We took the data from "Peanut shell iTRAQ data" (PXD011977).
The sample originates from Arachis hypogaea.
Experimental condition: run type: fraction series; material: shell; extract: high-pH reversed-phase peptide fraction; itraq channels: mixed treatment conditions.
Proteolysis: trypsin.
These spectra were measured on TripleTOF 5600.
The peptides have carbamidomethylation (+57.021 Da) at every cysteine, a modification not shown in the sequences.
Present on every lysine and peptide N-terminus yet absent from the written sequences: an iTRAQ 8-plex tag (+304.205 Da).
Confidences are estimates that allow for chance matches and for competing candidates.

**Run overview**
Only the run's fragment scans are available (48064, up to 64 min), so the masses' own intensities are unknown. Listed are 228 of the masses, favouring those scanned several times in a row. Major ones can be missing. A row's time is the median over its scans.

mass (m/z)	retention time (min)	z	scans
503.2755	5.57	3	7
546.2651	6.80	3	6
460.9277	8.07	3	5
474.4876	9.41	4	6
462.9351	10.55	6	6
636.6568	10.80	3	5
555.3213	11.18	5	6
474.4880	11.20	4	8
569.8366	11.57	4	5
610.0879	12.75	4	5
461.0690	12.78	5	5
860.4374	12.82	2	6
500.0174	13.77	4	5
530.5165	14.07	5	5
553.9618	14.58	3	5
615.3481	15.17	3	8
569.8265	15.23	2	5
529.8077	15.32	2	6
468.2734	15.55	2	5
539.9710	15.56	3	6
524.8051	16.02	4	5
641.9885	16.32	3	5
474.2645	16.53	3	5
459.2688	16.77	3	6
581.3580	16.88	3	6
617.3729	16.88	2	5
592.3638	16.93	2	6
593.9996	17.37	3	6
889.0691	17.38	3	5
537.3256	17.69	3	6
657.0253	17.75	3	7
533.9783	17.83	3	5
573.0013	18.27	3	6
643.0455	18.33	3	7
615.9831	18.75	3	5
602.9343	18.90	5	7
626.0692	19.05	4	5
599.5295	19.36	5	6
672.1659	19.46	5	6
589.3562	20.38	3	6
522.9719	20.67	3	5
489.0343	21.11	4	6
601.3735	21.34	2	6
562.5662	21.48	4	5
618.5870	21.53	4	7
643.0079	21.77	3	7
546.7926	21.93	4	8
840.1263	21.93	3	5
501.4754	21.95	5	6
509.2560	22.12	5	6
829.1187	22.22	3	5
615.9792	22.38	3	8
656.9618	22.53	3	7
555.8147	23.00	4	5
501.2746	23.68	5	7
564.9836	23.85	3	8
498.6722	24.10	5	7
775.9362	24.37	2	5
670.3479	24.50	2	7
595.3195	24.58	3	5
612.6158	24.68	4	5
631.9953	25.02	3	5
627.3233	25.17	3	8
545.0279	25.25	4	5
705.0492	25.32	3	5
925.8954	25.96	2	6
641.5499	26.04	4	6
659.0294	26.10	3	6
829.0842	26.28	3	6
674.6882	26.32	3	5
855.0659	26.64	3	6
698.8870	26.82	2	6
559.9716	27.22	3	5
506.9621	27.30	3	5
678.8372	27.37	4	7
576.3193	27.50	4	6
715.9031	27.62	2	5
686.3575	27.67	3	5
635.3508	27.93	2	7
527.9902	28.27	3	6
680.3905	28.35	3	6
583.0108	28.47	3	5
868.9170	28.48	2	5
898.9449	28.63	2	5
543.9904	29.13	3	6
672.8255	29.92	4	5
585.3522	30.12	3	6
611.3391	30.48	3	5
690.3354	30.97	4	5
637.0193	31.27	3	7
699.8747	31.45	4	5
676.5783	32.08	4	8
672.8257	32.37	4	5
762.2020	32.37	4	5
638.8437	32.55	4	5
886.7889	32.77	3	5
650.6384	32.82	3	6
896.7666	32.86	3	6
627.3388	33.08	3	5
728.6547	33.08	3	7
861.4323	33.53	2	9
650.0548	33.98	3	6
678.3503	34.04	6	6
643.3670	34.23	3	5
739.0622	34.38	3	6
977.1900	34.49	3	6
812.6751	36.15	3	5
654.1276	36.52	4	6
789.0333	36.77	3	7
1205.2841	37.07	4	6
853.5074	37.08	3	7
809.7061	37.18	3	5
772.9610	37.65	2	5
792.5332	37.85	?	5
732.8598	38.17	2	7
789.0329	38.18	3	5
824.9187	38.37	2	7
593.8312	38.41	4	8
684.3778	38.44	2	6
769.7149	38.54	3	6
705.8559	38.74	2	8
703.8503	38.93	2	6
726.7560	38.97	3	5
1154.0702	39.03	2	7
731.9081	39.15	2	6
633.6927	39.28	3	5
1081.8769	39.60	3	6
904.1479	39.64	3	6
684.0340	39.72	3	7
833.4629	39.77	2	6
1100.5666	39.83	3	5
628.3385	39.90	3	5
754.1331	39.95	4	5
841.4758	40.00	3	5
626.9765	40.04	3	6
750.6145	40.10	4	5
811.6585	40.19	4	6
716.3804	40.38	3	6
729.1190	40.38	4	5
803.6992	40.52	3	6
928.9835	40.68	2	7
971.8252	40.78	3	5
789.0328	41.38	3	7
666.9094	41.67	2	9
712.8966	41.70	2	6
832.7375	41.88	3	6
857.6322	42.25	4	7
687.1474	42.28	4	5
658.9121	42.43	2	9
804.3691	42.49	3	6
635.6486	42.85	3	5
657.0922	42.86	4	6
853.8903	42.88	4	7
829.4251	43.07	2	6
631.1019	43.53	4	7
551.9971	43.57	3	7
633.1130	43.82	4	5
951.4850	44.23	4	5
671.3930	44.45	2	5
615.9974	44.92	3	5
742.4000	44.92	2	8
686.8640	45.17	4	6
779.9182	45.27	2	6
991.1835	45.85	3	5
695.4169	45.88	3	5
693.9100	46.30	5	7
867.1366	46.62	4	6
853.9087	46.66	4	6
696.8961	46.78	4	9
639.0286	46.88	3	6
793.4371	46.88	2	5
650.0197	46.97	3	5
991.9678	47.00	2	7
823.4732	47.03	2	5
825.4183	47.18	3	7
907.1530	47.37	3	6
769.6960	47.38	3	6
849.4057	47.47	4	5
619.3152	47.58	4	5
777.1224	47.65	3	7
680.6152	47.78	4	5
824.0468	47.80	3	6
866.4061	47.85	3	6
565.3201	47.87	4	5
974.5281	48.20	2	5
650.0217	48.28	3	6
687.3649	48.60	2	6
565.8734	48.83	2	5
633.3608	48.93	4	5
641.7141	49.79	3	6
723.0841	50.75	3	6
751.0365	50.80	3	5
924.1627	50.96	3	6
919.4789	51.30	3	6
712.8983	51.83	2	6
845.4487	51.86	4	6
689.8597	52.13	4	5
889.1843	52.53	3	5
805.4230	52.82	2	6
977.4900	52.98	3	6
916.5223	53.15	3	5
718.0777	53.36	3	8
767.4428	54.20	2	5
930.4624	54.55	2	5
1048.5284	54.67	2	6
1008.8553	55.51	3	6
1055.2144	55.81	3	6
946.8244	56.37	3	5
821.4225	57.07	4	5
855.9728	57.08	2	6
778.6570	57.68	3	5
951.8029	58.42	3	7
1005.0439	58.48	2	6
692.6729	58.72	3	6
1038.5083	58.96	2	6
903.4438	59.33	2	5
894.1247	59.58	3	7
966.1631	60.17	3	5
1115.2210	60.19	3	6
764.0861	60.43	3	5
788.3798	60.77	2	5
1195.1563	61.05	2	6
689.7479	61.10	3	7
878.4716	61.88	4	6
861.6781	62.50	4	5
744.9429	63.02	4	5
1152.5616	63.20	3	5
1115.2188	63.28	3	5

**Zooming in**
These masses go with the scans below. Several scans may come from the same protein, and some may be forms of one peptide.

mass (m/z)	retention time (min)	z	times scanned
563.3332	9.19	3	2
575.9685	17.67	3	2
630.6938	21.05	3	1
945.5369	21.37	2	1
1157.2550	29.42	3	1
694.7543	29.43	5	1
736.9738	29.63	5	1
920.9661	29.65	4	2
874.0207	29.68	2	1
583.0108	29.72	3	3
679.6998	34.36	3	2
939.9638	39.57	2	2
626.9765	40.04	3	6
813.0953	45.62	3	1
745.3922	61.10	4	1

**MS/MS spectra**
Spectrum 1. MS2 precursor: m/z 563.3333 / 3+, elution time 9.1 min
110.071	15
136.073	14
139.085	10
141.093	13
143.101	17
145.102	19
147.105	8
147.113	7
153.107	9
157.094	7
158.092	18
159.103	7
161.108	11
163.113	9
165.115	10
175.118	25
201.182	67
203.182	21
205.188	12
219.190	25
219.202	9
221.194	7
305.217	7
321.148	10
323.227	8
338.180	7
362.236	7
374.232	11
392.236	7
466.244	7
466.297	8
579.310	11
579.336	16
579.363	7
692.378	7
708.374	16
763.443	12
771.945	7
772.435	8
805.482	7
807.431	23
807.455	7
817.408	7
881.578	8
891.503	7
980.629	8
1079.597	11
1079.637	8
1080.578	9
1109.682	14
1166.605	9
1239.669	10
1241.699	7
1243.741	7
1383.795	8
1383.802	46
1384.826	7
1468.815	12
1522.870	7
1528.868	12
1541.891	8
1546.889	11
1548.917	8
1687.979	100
Peptide call: SGKVELQYR (prob. 0.99)
From: Mitochondrial outer membrane protein porin (Ahy_A03g010952, A0A445DP69)
Peak identities:
mz,ion
175.118,y1
338.180,y2
466.244,y3
579.336,y4
708.374,y5
807.431,y6
881.578,b3
980.629,b4
1109.682,b5
158.092,y1-NH3
136.073,Y immonium

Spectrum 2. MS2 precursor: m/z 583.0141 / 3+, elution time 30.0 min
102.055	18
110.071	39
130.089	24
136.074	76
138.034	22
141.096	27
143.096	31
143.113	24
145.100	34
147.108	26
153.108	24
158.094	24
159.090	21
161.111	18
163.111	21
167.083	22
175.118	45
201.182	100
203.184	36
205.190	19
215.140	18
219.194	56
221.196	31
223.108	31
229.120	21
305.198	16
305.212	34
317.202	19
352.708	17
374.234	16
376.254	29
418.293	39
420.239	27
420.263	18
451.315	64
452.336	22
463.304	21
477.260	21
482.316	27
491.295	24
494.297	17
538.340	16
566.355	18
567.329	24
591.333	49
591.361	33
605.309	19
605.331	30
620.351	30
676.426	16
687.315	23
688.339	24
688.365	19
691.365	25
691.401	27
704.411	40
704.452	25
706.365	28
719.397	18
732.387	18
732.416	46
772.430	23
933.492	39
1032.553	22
Peptide call: ATNILVVGATGTLGR (prob. 0.60); else anything else (prob. 0.40)
From: NmrA-like domain-containing protein (Ahy_A02g005625, A0A445E766), if the peptide is right
Peak identities:
mz,ion
175.118,y1
732.387,y8
376.254,b1
591.333,b3
704.411,b4
158.094,y1-NH3
676.426,a4

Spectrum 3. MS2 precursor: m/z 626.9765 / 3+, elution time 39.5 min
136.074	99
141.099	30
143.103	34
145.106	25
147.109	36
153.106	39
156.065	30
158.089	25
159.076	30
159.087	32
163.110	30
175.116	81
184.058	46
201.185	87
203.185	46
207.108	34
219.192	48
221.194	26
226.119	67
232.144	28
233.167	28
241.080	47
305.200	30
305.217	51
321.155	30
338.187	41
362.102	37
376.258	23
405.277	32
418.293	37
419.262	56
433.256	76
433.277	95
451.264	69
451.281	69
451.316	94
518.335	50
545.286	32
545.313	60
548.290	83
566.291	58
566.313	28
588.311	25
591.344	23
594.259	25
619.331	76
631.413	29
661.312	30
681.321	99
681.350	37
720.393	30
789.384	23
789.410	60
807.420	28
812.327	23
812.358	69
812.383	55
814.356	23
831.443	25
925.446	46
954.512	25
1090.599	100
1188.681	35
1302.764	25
Peptide call: QN(+0.98)ATSFLMDDIYR (prob. 0.95)
From: Pyrophosphate--fructose 6-phosphate 1-phosphotransferase subunit alpha (PFP-ALPHA, A0A445B0R4)
Peak identities:
mz,ion
175.116,y1
338.187,y2
451.264,y3
566.291,y4
681.321,y5
812.358,y6
925.446,y7
433.277,b1
548.290,b2
619.331,b3
720.393,b4
807.420,b5
321.155,y2-NH3
433.256,y3-H2O
789.410,b5-H2O
405.277,a1
591.344,a3
362.102,int MDD
136.074,Y immonium

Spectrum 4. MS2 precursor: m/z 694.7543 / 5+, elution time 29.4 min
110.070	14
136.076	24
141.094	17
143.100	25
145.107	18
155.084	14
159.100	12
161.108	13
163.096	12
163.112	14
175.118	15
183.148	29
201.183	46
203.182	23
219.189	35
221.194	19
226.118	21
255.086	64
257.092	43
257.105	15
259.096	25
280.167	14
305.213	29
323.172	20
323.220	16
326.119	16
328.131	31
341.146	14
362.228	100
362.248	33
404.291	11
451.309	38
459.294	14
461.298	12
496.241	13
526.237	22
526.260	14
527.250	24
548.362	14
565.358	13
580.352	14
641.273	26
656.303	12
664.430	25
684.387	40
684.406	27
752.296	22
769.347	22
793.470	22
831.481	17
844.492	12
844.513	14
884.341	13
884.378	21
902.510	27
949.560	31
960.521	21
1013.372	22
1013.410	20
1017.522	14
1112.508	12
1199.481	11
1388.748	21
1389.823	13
Peptide call: GPPQFEGPGADAKPISLSVEDQDYMGR (prob. 0.90)
From: Pyrophosphate--fructose 6-phosphate 1-phosphotransferase subunit alpha (PFP-ALPHA, A0A445B0R4)
Peak identities:
mz,ion
175.118,y1
526.237,y4
641.273,y5
884.341,y7
1013.410,y8
1199.481,y10
362.228,b1
459.294,b2
684.406,b4
831.481,b5
960.521,b6
1017.522,b7
752.296,y6-NH3
226.118,int PGA
323.172,int PPQ
341.146,int EGPG
656.303,int PPQFEG
136.076,Y immonium
305.213,intact tag

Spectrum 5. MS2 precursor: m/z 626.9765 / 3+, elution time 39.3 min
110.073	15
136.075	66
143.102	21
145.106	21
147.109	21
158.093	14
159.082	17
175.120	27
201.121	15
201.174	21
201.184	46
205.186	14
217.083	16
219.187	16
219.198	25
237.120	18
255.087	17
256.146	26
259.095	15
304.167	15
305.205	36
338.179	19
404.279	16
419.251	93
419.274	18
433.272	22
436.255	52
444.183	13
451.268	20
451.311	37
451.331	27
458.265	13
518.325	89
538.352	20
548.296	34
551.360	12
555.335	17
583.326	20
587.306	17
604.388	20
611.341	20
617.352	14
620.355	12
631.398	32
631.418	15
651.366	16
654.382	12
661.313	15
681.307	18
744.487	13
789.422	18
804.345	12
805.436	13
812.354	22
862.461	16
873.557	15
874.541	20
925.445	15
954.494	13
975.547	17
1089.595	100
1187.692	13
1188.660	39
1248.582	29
The same precursor as scan 3 and at about the same time. The peaks in common include that scan's b1, b2, y1, y2, y3, y5, y6 and y7.
Peptide call: QN(+0.98)ATSFLMDDIYR (prob. 0.98)
From: Pyrophosphate--fructose 6-phosphate 1-phosphotransferase subunit alpha (PFP-ALPHA, A0A445B0R4)
Peak identities:
mz,ion
175.120,y1
338.179,y2
451.268,y3
681.307,y5
812.354,y6
925.445,y7
433.272,b1
548.296,b2
954.494,b6
158.093,y1-NH3
136.075,Y immonium

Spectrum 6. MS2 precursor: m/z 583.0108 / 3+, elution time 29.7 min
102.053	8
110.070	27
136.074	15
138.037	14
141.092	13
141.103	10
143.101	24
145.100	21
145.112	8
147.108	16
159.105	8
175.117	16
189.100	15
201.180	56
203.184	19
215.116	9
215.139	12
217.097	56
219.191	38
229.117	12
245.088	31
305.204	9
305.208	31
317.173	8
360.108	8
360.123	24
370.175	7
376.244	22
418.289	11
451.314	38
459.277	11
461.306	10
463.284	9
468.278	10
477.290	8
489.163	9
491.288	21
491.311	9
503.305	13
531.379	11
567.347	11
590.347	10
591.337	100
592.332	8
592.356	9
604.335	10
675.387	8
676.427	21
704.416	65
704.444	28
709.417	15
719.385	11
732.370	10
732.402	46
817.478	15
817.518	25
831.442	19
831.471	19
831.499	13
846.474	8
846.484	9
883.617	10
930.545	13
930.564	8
Peptide call: ATNILVVGATGTLGR (prob. 0.99)
From: NmrA-like domain-containing protein (Ahy_A02g005625, A0A445E766)
Peak identities:
mz,ion
175.117,y1
604.335,y6
675.387,y7
732.402,y8
831.471,y9
930.545,y10
376.244,b1
477.290,b2
591.337,b3
704.416,b4
817.518,b5
215.116,y2-NH3
676.427,a4

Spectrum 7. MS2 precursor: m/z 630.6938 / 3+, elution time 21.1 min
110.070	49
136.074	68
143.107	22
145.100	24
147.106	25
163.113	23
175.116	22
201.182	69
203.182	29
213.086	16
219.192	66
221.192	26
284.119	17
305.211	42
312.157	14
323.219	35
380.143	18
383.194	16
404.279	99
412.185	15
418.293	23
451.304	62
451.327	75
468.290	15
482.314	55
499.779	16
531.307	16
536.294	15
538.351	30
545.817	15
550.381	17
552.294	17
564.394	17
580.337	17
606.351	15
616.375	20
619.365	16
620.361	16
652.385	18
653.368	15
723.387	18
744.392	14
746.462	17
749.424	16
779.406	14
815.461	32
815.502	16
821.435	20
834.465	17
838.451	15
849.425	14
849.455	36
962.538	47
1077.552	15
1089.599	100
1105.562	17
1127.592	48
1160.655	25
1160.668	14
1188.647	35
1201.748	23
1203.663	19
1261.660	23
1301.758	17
Peptide call: VPDAQIITEHPPIR (prob. 0.99)
From: Pyrophosphate--fructose 6-phosphate 1-phosphotransferase subunit alpha (PFP-ALPHA, A0A445B0R4)
Peak identities:
mz,ion
175.116,y1
482.314,y4
619.365,y5
849.455,y7
962.538,y8
1203.663,y10
404.279,b1
815.461,b5
110.070,H immonium
305.211,intact tag

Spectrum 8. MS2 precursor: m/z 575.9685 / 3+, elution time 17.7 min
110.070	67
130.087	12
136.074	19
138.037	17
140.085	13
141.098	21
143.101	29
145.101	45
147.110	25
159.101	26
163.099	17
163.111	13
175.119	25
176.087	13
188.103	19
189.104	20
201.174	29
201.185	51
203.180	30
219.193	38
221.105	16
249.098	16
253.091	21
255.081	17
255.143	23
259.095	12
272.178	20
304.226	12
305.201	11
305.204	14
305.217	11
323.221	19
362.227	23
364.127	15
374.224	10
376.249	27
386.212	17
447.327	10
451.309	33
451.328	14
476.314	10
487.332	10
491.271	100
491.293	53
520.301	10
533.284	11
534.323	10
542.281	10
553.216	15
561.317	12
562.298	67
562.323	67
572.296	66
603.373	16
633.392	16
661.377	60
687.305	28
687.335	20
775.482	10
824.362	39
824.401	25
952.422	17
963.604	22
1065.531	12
Peptide call: AN(+0.98)AVIQHDWNPR (prob. 0.99)
From: Mitochondrial outer membrane protein porin (Ahy_A03g010952, A0A445DP69)
Peak identities:
mz,ion
175.119,y1
386.212,y3
572.296,y4
952.422,y7
1065.531,y8
376.249,b1
491.271,b2
562.323,b3
661.377,b4
520.301,b7(2+)
255.143,y2-NH3
534.323,a3
633.392,a4
553.216,int HDWN
110.070,H immonium

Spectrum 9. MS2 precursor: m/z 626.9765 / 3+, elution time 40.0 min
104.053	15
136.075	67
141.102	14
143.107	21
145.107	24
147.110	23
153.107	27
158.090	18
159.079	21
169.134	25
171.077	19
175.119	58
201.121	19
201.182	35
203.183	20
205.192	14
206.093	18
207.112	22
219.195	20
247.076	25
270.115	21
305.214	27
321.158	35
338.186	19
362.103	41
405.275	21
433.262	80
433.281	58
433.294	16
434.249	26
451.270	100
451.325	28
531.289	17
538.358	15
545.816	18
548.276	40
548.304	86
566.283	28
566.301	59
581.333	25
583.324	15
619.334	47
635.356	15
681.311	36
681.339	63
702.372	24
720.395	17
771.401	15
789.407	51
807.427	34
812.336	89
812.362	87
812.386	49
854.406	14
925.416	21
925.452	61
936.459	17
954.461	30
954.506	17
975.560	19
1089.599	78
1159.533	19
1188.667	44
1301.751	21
Same precursor as scan 3. The peaks in common include that scan's b5, y1, y2, y3, y4, y5, y6 and y7.
Peptide call: QN(+0.98)ATSFLMDDIYR (prob. 0.95)
From: Pyrophosphate--fructose 6-phosphate 1-phosphotransferase subunit alpha (PFP-ALPHA, A0A445B0R4)
Peak identities:
mz,ion
175.119,y1
338.186,y2
451.270,y3
566.301,y4
681.311,y5
812.362,y6
925.452,y7
1159.533,y9
433.281,b1
548.304,b2
619.334,b3
720.395,b4
807.427,b5
954.506,b6
158.090,y1-NH3
321.158,y2-NH3
433.262,y3-H2O
434.249,y3-NH3
548.276,y4-H2O
702.372,b4-H2O
789.407,b5-H2O
936.459,b6-H2O
405.275,a1
247.076,int MD
362.103,int MDD
104.053,M immonium
136.075,Y immonium
305.214,intact tag

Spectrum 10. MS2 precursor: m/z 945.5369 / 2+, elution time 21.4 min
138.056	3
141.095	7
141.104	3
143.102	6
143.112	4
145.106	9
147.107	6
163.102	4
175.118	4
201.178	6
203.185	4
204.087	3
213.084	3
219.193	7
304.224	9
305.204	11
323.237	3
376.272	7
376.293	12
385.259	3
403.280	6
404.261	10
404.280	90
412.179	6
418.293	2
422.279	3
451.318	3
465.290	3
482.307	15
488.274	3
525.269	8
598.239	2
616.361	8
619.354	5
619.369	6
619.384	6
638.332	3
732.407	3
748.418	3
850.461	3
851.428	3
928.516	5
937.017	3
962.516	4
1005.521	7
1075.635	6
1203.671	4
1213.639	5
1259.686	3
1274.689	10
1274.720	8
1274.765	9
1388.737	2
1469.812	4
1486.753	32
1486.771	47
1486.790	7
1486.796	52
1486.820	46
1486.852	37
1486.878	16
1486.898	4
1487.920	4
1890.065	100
Same neutral mass as scan 7, in a different charge state and at about the same time. Shared peaks include scan 7's b1, y1, y4, y5 and y10.
Peptide call: VPDAQIITEHPPIR (prob. 0.99)
From: Pyrophosphate--fructose 6-phosphate 1-phosphotransferase subunit alpha (PFP-ALPHA, A0A445B0R4)
Peak identities:
mz,ion
175.118,y1
385.259,y3
482.307,y4
619.369,y5
748.418,y6
1075.635,y9
1203.671,y10
1274.720,y11
1486.796,y13
404.280,b1
616.361,b3
465.290,y4-NH3
376.293,a1
937.017,precursor-NH3(2+)
1890.065,precursor
412.179,int PDAQ
525.269,int PDAQI

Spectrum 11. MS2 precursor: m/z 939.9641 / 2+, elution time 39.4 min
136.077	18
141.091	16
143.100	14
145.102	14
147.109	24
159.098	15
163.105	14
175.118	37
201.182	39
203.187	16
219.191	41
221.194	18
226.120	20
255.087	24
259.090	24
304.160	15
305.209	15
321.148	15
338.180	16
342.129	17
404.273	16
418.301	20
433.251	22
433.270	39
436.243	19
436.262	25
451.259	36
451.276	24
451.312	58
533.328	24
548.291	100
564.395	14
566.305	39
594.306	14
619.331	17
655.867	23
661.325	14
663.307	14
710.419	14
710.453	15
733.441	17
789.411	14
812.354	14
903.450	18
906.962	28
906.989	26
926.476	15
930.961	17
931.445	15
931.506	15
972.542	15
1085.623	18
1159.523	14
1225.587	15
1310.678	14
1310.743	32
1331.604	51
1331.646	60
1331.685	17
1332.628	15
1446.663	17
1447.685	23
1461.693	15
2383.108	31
The same neutral mass as scan 3, in a different charge state and at about the same time. Shared peaks include scan 3's b1, b2, b3, y1, y2, y3, y4 and y6.
Peptide call: QN(+0.98)ATSFLMDDIYR (prob. 0.99)
From: Pyrophosphate--fructose 6-phosphate 1-phosphotransferase subunit alpha (PFP-ALPHA, A0A445B0R4)
Peak identities:
mz,ion
175.118,y1
338.180,y2
451.259,y3
566.305,y4
812.354,y6
1159.523,y9
1331.646,y11
1446.663,y12
433.270,b1
548.291,b2
619.331,b3
321.148,y2-NH3
433.251,y3-H2O
663.307,y5-H2O
789.411,b5-H2O
930.961,precursor-H2O(2+)
931.445,precursor-NH3(2+)
136.077,Y immonium
305.209,intact tag

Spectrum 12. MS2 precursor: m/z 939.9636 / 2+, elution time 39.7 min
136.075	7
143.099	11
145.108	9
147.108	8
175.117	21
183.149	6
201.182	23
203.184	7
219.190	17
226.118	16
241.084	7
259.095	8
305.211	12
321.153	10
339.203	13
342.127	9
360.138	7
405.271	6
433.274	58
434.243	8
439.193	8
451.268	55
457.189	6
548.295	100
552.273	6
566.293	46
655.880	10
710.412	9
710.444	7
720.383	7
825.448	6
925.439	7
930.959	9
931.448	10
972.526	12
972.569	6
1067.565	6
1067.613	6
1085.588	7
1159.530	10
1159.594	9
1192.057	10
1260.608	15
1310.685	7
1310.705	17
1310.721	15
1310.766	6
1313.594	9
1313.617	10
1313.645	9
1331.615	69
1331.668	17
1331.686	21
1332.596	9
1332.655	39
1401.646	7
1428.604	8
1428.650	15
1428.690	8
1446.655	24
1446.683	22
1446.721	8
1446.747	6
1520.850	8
Same precursor as scan 11 and at about the same time. Recurring here: that scan's b1, b2, y1, y3, y4, y9 and y12.
Peptide call: QN(+0.98)ATSFLMDDIYR (prob. 0.99)
From: Pyrophosphate--fructose 6-phosphate 1-phosphotransferase subunit alpha (PFP-ALPHA, A0A445B0R4)
Peak identities:
mz,ion
175.117,y1
451.268,y3
566.293,y4
925.439,y7
1159.530,y9
1260.608,y10
1331.615,y11
1446.655,y12
433.274,b1
548.295,b2
720.383,b4
1067.565,b7
1313.645,b9
1428.650,b10
321.153,y2-NH3
434.243,y3-NH3
1313.617,y11-H2O
405.271,a1
930.959,precursor-H2O(2+)
931.448,precursor-NH3(2+)
136.075,Y immonium
305.211,intact tag

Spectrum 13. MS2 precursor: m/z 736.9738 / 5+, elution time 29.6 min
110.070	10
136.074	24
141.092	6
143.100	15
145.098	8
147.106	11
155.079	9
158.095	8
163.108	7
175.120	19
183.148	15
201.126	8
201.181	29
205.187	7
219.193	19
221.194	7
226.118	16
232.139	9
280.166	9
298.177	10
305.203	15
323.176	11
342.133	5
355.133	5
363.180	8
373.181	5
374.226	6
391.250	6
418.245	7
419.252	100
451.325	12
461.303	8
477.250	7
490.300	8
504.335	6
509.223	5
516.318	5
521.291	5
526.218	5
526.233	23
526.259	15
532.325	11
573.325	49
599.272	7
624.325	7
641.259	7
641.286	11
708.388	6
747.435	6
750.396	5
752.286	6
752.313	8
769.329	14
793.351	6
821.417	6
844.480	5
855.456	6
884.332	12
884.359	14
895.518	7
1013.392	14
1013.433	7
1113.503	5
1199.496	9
Against scan 4, the neutral mass is about 211.10 Da heavier. Shared peaks include scan 4's y1, y5, y7, y8 and y10. Shifted by that mass: that scan's b1 to 573.325 (b3 here).
Peptide call: NPGPPQFEGPGADAKPISLSVEDQDYMGR (prob. 0.90)
From: Pyrophosphate--fructose 6-phosphate 1-phosphotransferase subunit alpha (PFP-ALPHA, A0A445B0R4)
Peak identities:
mz,ion
175.120,y1
232.139,y2
363.180,y3
641.259,y5
769.329,y6
884.359,y7
1013.392,y8
1199.496,y10
419.252,b1
516.318,b2
573.325,b3
158.095,y1-NH3
509.223,y4-NH3
752.313,y6-NH3
750.396,b5-NH3
226.118,int PQ
280.166,int PIS-H2O
298.177,int PIS
844.480,int PGADAK
136.074,Y immonium

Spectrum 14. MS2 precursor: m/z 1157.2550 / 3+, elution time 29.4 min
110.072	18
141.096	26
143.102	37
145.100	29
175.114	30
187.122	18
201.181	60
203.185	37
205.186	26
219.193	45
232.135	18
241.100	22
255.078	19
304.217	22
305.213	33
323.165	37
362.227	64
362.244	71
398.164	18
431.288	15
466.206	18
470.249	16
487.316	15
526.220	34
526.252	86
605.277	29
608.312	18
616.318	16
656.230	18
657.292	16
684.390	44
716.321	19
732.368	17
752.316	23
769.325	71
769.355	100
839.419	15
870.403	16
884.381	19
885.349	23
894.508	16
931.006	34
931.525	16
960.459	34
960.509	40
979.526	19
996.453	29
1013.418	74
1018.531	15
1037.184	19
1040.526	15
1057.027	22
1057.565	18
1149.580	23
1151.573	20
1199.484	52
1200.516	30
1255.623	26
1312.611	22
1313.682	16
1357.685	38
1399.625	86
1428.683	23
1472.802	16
The same neutral mass as scan 4, in a different charge state and at about the same time. Recurring here: that scan's b6, y8 and y10.
Peptide call: GPPQFEGPGADAKPISLSVEDQDYMGR (prob. 0.90)
From: Pyrophosphate--fructose 6-phosphate 1-phosphotransferase subunit alpha (PFP-ALPHA, A0A445B0R4)
Peak identities:
mz,ion
526.252,y4
769.325,y6
1013.418,y8
1199.484,y10
1399.625,y12
1255.623,y21(2+)
684.390,b4
960.509,b6
1357.685,b11
1428.683,b12
931.006,b13(2+)
979.526,b14(2+)
752.316,y6-NH3
431.288,a2
1151.573,precursor-NH3(3+)
305.213,intact tag

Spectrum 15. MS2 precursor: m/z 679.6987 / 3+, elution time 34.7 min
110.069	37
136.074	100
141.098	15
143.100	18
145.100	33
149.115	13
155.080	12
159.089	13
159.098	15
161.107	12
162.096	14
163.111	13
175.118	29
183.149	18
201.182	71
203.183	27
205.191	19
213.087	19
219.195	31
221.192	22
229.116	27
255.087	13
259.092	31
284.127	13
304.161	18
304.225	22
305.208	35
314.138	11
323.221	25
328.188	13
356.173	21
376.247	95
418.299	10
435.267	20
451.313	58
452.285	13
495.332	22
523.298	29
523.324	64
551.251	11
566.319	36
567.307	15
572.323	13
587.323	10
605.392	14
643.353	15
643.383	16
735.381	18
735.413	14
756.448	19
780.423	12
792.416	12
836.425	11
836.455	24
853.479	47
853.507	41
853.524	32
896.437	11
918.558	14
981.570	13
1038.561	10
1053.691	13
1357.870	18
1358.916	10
Peptide call: AFPN(+0.98)TYGQPLAHFLR (prob. 0.95)
From: Pyrophosphate--fructose 6-phosphate 1-phosphotransferase subunit alpha (PFP-ALPHA, A0A445B0R4)
Peak identities:
mz,ion
175.118,y1
435.267,y3
572.323,y4
756.448,y6
853.507,y7
981.570,y8
376.247,b1
523.324,b2
836.455,b5
495.332,a2
356.173,int AHF
110.069,H immonium
136.074,Y immonium

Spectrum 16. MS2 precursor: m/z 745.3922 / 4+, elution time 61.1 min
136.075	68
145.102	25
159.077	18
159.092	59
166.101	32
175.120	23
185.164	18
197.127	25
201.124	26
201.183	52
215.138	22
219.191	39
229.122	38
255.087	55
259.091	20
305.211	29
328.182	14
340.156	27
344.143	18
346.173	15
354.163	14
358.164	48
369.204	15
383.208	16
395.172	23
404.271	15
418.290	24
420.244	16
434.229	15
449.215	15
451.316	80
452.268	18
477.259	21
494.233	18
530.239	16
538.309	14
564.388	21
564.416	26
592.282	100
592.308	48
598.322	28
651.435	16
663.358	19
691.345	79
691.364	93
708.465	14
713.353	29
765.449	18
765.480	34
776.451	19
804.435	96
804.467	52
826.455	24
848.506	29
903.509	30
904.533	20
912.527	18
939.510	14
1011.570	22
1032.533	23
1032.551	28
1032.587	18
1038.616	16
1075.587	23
Peptide call: GDDVIVELDATLEDLYM(+15.99)GGSLK at M+1 (prob. 0.99)
From: DnaJ protein ERDJ3B (Ahy_B09g095314, A0A444XE94)
Peak identities:
mz,ion
451.316,y1
651.435,y3
708.465,y4
765.480,y5
912.527,y6
1075.587,y7
477.259,b2
592.282,b3
691.364,b4
804.435,b5
903.509,b6
1032.551,b7
663.358,a4
776.451,a5
358.164,int ELD
136.075,Y immonium
305.211,intact tag

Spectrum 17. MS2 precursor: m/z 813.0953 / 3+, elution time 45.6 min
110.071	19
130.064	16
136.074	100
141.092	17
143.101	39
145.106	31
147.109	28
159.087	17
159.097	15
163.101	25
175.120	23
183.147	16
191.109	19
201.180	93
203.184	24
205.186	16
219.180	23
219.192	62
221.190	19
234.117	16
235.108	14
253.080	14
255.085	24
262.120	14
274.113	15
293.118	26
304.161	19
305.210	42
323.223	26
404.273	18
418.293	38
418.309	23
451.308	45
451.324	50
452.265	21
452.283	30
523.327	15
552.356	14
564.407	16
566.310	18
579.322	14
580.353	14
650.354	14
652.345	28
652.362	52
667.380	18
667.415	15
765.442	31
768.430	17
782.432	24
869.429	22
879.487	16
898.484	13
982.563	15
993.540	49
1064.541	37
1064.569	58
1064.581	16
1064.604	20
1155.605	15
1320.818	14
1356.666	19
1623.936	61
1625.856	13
Peptide call: FAEINNAYEVLSDSEK (prob. 0.99)
From: DnaJ protein ERDJ3B (Ahy_B09g095314, A0A444XE94)
Peak identities:
mz,ion
451.324,y1
580.353,y2
667.380,y3
782.432,y4
452.283,b1
523.327,b2
652.362,b3
765.442,b4
879.487,b5
993.540,b6
1064.569,b7
1356.666,b9
650.354,y3-NH3
1064.581,y7-NH3
136.074,Y immonium
305.210,intact tag

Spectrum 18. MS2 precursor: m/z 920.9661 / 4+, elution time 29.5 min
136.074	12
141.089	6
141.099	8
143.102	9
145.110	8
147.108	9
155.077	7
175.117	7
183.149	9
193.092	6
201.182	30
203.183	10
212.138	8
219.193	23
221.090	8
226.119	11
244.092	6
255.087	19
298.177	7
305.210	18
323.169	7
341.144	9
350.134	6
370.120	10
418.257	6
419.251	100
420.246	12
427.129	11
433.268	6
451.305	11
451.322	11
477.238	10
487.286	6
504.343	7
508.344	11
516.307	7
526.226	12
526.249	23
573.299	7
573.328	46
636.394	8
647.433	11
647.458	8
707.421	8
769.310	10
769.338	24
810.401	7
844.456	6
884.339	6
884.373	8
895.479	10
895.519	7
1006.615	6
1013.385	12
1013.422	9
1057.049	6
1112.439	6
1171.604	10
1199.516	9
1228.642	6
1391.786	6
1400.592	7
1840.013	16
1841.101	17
The same neutral mass as scan 13, at another charge and at about the same time. The peaks in common include scan 13's b1, b2, b3, y1, y6, y7, y8 and y10.
Peptide call: NPGPPQFEGPGADAKPISLSVEDQDYMGR (prob. 0.90)
From: Pyrophosphate--fructose 6-phosphate 1-phosphotransferase subunit alpha (PFP-ALPHA, A0A445B0R4)
Peak identities:
mz,ion
175.117,y1
526.249,y4
769.338,y6
884.373,y7
1013.385,y8
1199.516,y10
1057.049,y16(2+)
419.251,b1
516.307,b2
573.328,b3
895.479,b6
1171.604,b8
1228.642,b9
226.119,int PGA
244.092,int GAD
298.177,int PIS
323.169,int PPQ
341.144,int EGPG
136.074,Y immonium
305.210,intact tag

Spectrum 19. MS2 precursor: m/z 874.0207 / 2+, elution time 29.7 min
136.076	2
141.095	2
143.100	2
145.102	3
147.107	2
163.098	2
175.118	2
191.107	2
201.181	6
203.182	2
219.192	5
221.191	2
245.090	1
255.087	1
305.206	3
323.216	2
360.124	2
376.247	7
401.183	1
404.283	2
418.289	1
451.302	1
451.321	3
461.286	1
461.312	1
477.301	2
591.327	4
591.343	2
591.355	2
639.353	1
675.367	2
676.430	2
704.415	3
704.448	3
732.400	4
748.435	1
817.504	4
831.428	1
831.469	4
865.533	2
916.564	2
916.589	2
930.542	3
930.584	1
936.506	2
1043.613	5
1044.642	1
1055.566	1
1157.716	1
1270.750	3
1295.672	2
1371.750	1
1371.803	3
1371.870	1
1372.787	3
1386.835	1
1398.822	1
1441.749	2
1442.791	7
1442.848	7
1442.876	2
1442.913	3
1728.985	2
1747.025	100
Same neutral mass as scan 6, in a different charge state and at about the same time. Recurring here: that scan's b2, b3, b4, b5, y1, y8, y9 and y10.
Peptide call: ATNILVVGATGTLGR (prob. 0.99)
From: NmrA-like domain-containing protein (Ahy_A02g005625, A0A445E766)
Peak identities:
mz,ion
175.118,y1
675.367,y7
732.400,y8
831.469,y9
930.542,y10
1043.613,y11
1270.750,y13
1371.803,y14
376.247,b1
477.301,b2
591.343,b3
704.415,b4
817.504,b5
916.589,b6
676.430,a4

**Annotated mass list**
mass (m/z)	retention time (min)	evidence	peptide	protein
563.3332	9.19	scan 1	SGKVELQYR	Mitochondrial outer membrane protein porin (A0A445DP69)
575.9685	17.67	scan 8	AN(+0.98)AVIQHDWNPR	Mitochondrial outer membrane protein porin (A0A445DP69)
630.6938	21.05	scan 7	VPDAQIITEHPPIR	PFP-ALPHA
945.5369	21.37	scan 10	VPDAQIITEHPPIR	PFP-ALPHA
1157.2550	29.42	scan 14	GPPQFEGPGADAKPISLSVEDQDYMGR	PFP-ALPHA
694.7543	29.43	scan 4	GPPQFEGPGADAKPISLSVEDQDYMGR	PFP-ALPHA
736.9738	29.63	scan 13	NPGPPQFEGPGADAKPISLSVEDQDYMGR	PFP-ALPHA
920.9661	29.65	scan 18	NPGPPQFEGPGADAKPISLSVEDQDYMGR	PFP-ALPHA
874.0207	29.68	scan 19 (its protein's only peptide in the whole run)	ATNILVVGATGTLGR	NmrA-like domain-containing protein (A0A445E766) (rests on one peptide)
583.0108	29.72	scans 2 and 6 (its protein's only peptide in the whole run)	ATNILVVGATGTLGR	NmrA-like domain-containing protein (A0A445E766) (rests on one peptide)
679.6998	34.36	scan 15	AFPN(+0.98)TYGQPLAHFLR	PFP-ALPHA
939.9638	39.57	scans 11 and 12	QN(+0.98)ATSFLMDDIYR	PFP-ALPHA
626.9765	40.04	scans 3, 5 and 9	QN(+0.98)ATSFLMDDIYR	PFP-ALPHA
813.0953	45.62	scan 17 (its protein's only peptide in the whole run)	FAEINNAYEVLSDSEK	DnaJ protein ERDJ3B (A0A444XE94) (rests on one peptide)
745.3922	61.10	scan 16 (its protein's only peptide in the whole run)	GDDVIVELDATLEDLYM(+15.99)GGSLK at M+1	DnaJ protein ERDJ3B (A0A444XE94) (rests on one peptide)

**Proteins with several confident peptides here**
- Scans 1 and 8: 2 peptides of Mitochondrial outer membrane protein porin (Ahy_A03g010952, A0A445DP69). These scans cover residues 162-170 and 296-307 of its 335 residues.
- Scans 3, 4, 5, 7, 9, 10, 11, 12, 13, 14, 15 and 18: 5 peptides of Pyrophosphate--fructose 6-phosphate 1-phosphotransferase subunit alpha (PFP-ALPHA, A0A445B0R4). These scans cover residues 91-105, 110-123 and 587-628 of its 680 residues.
- Scans 16 and 17: 2 peptides of DnaJ protein ERDJ3B (Ahy_B09g095314, A0A444XE94). These scans cover residues 99-114 and 167-188 of its 409 residues.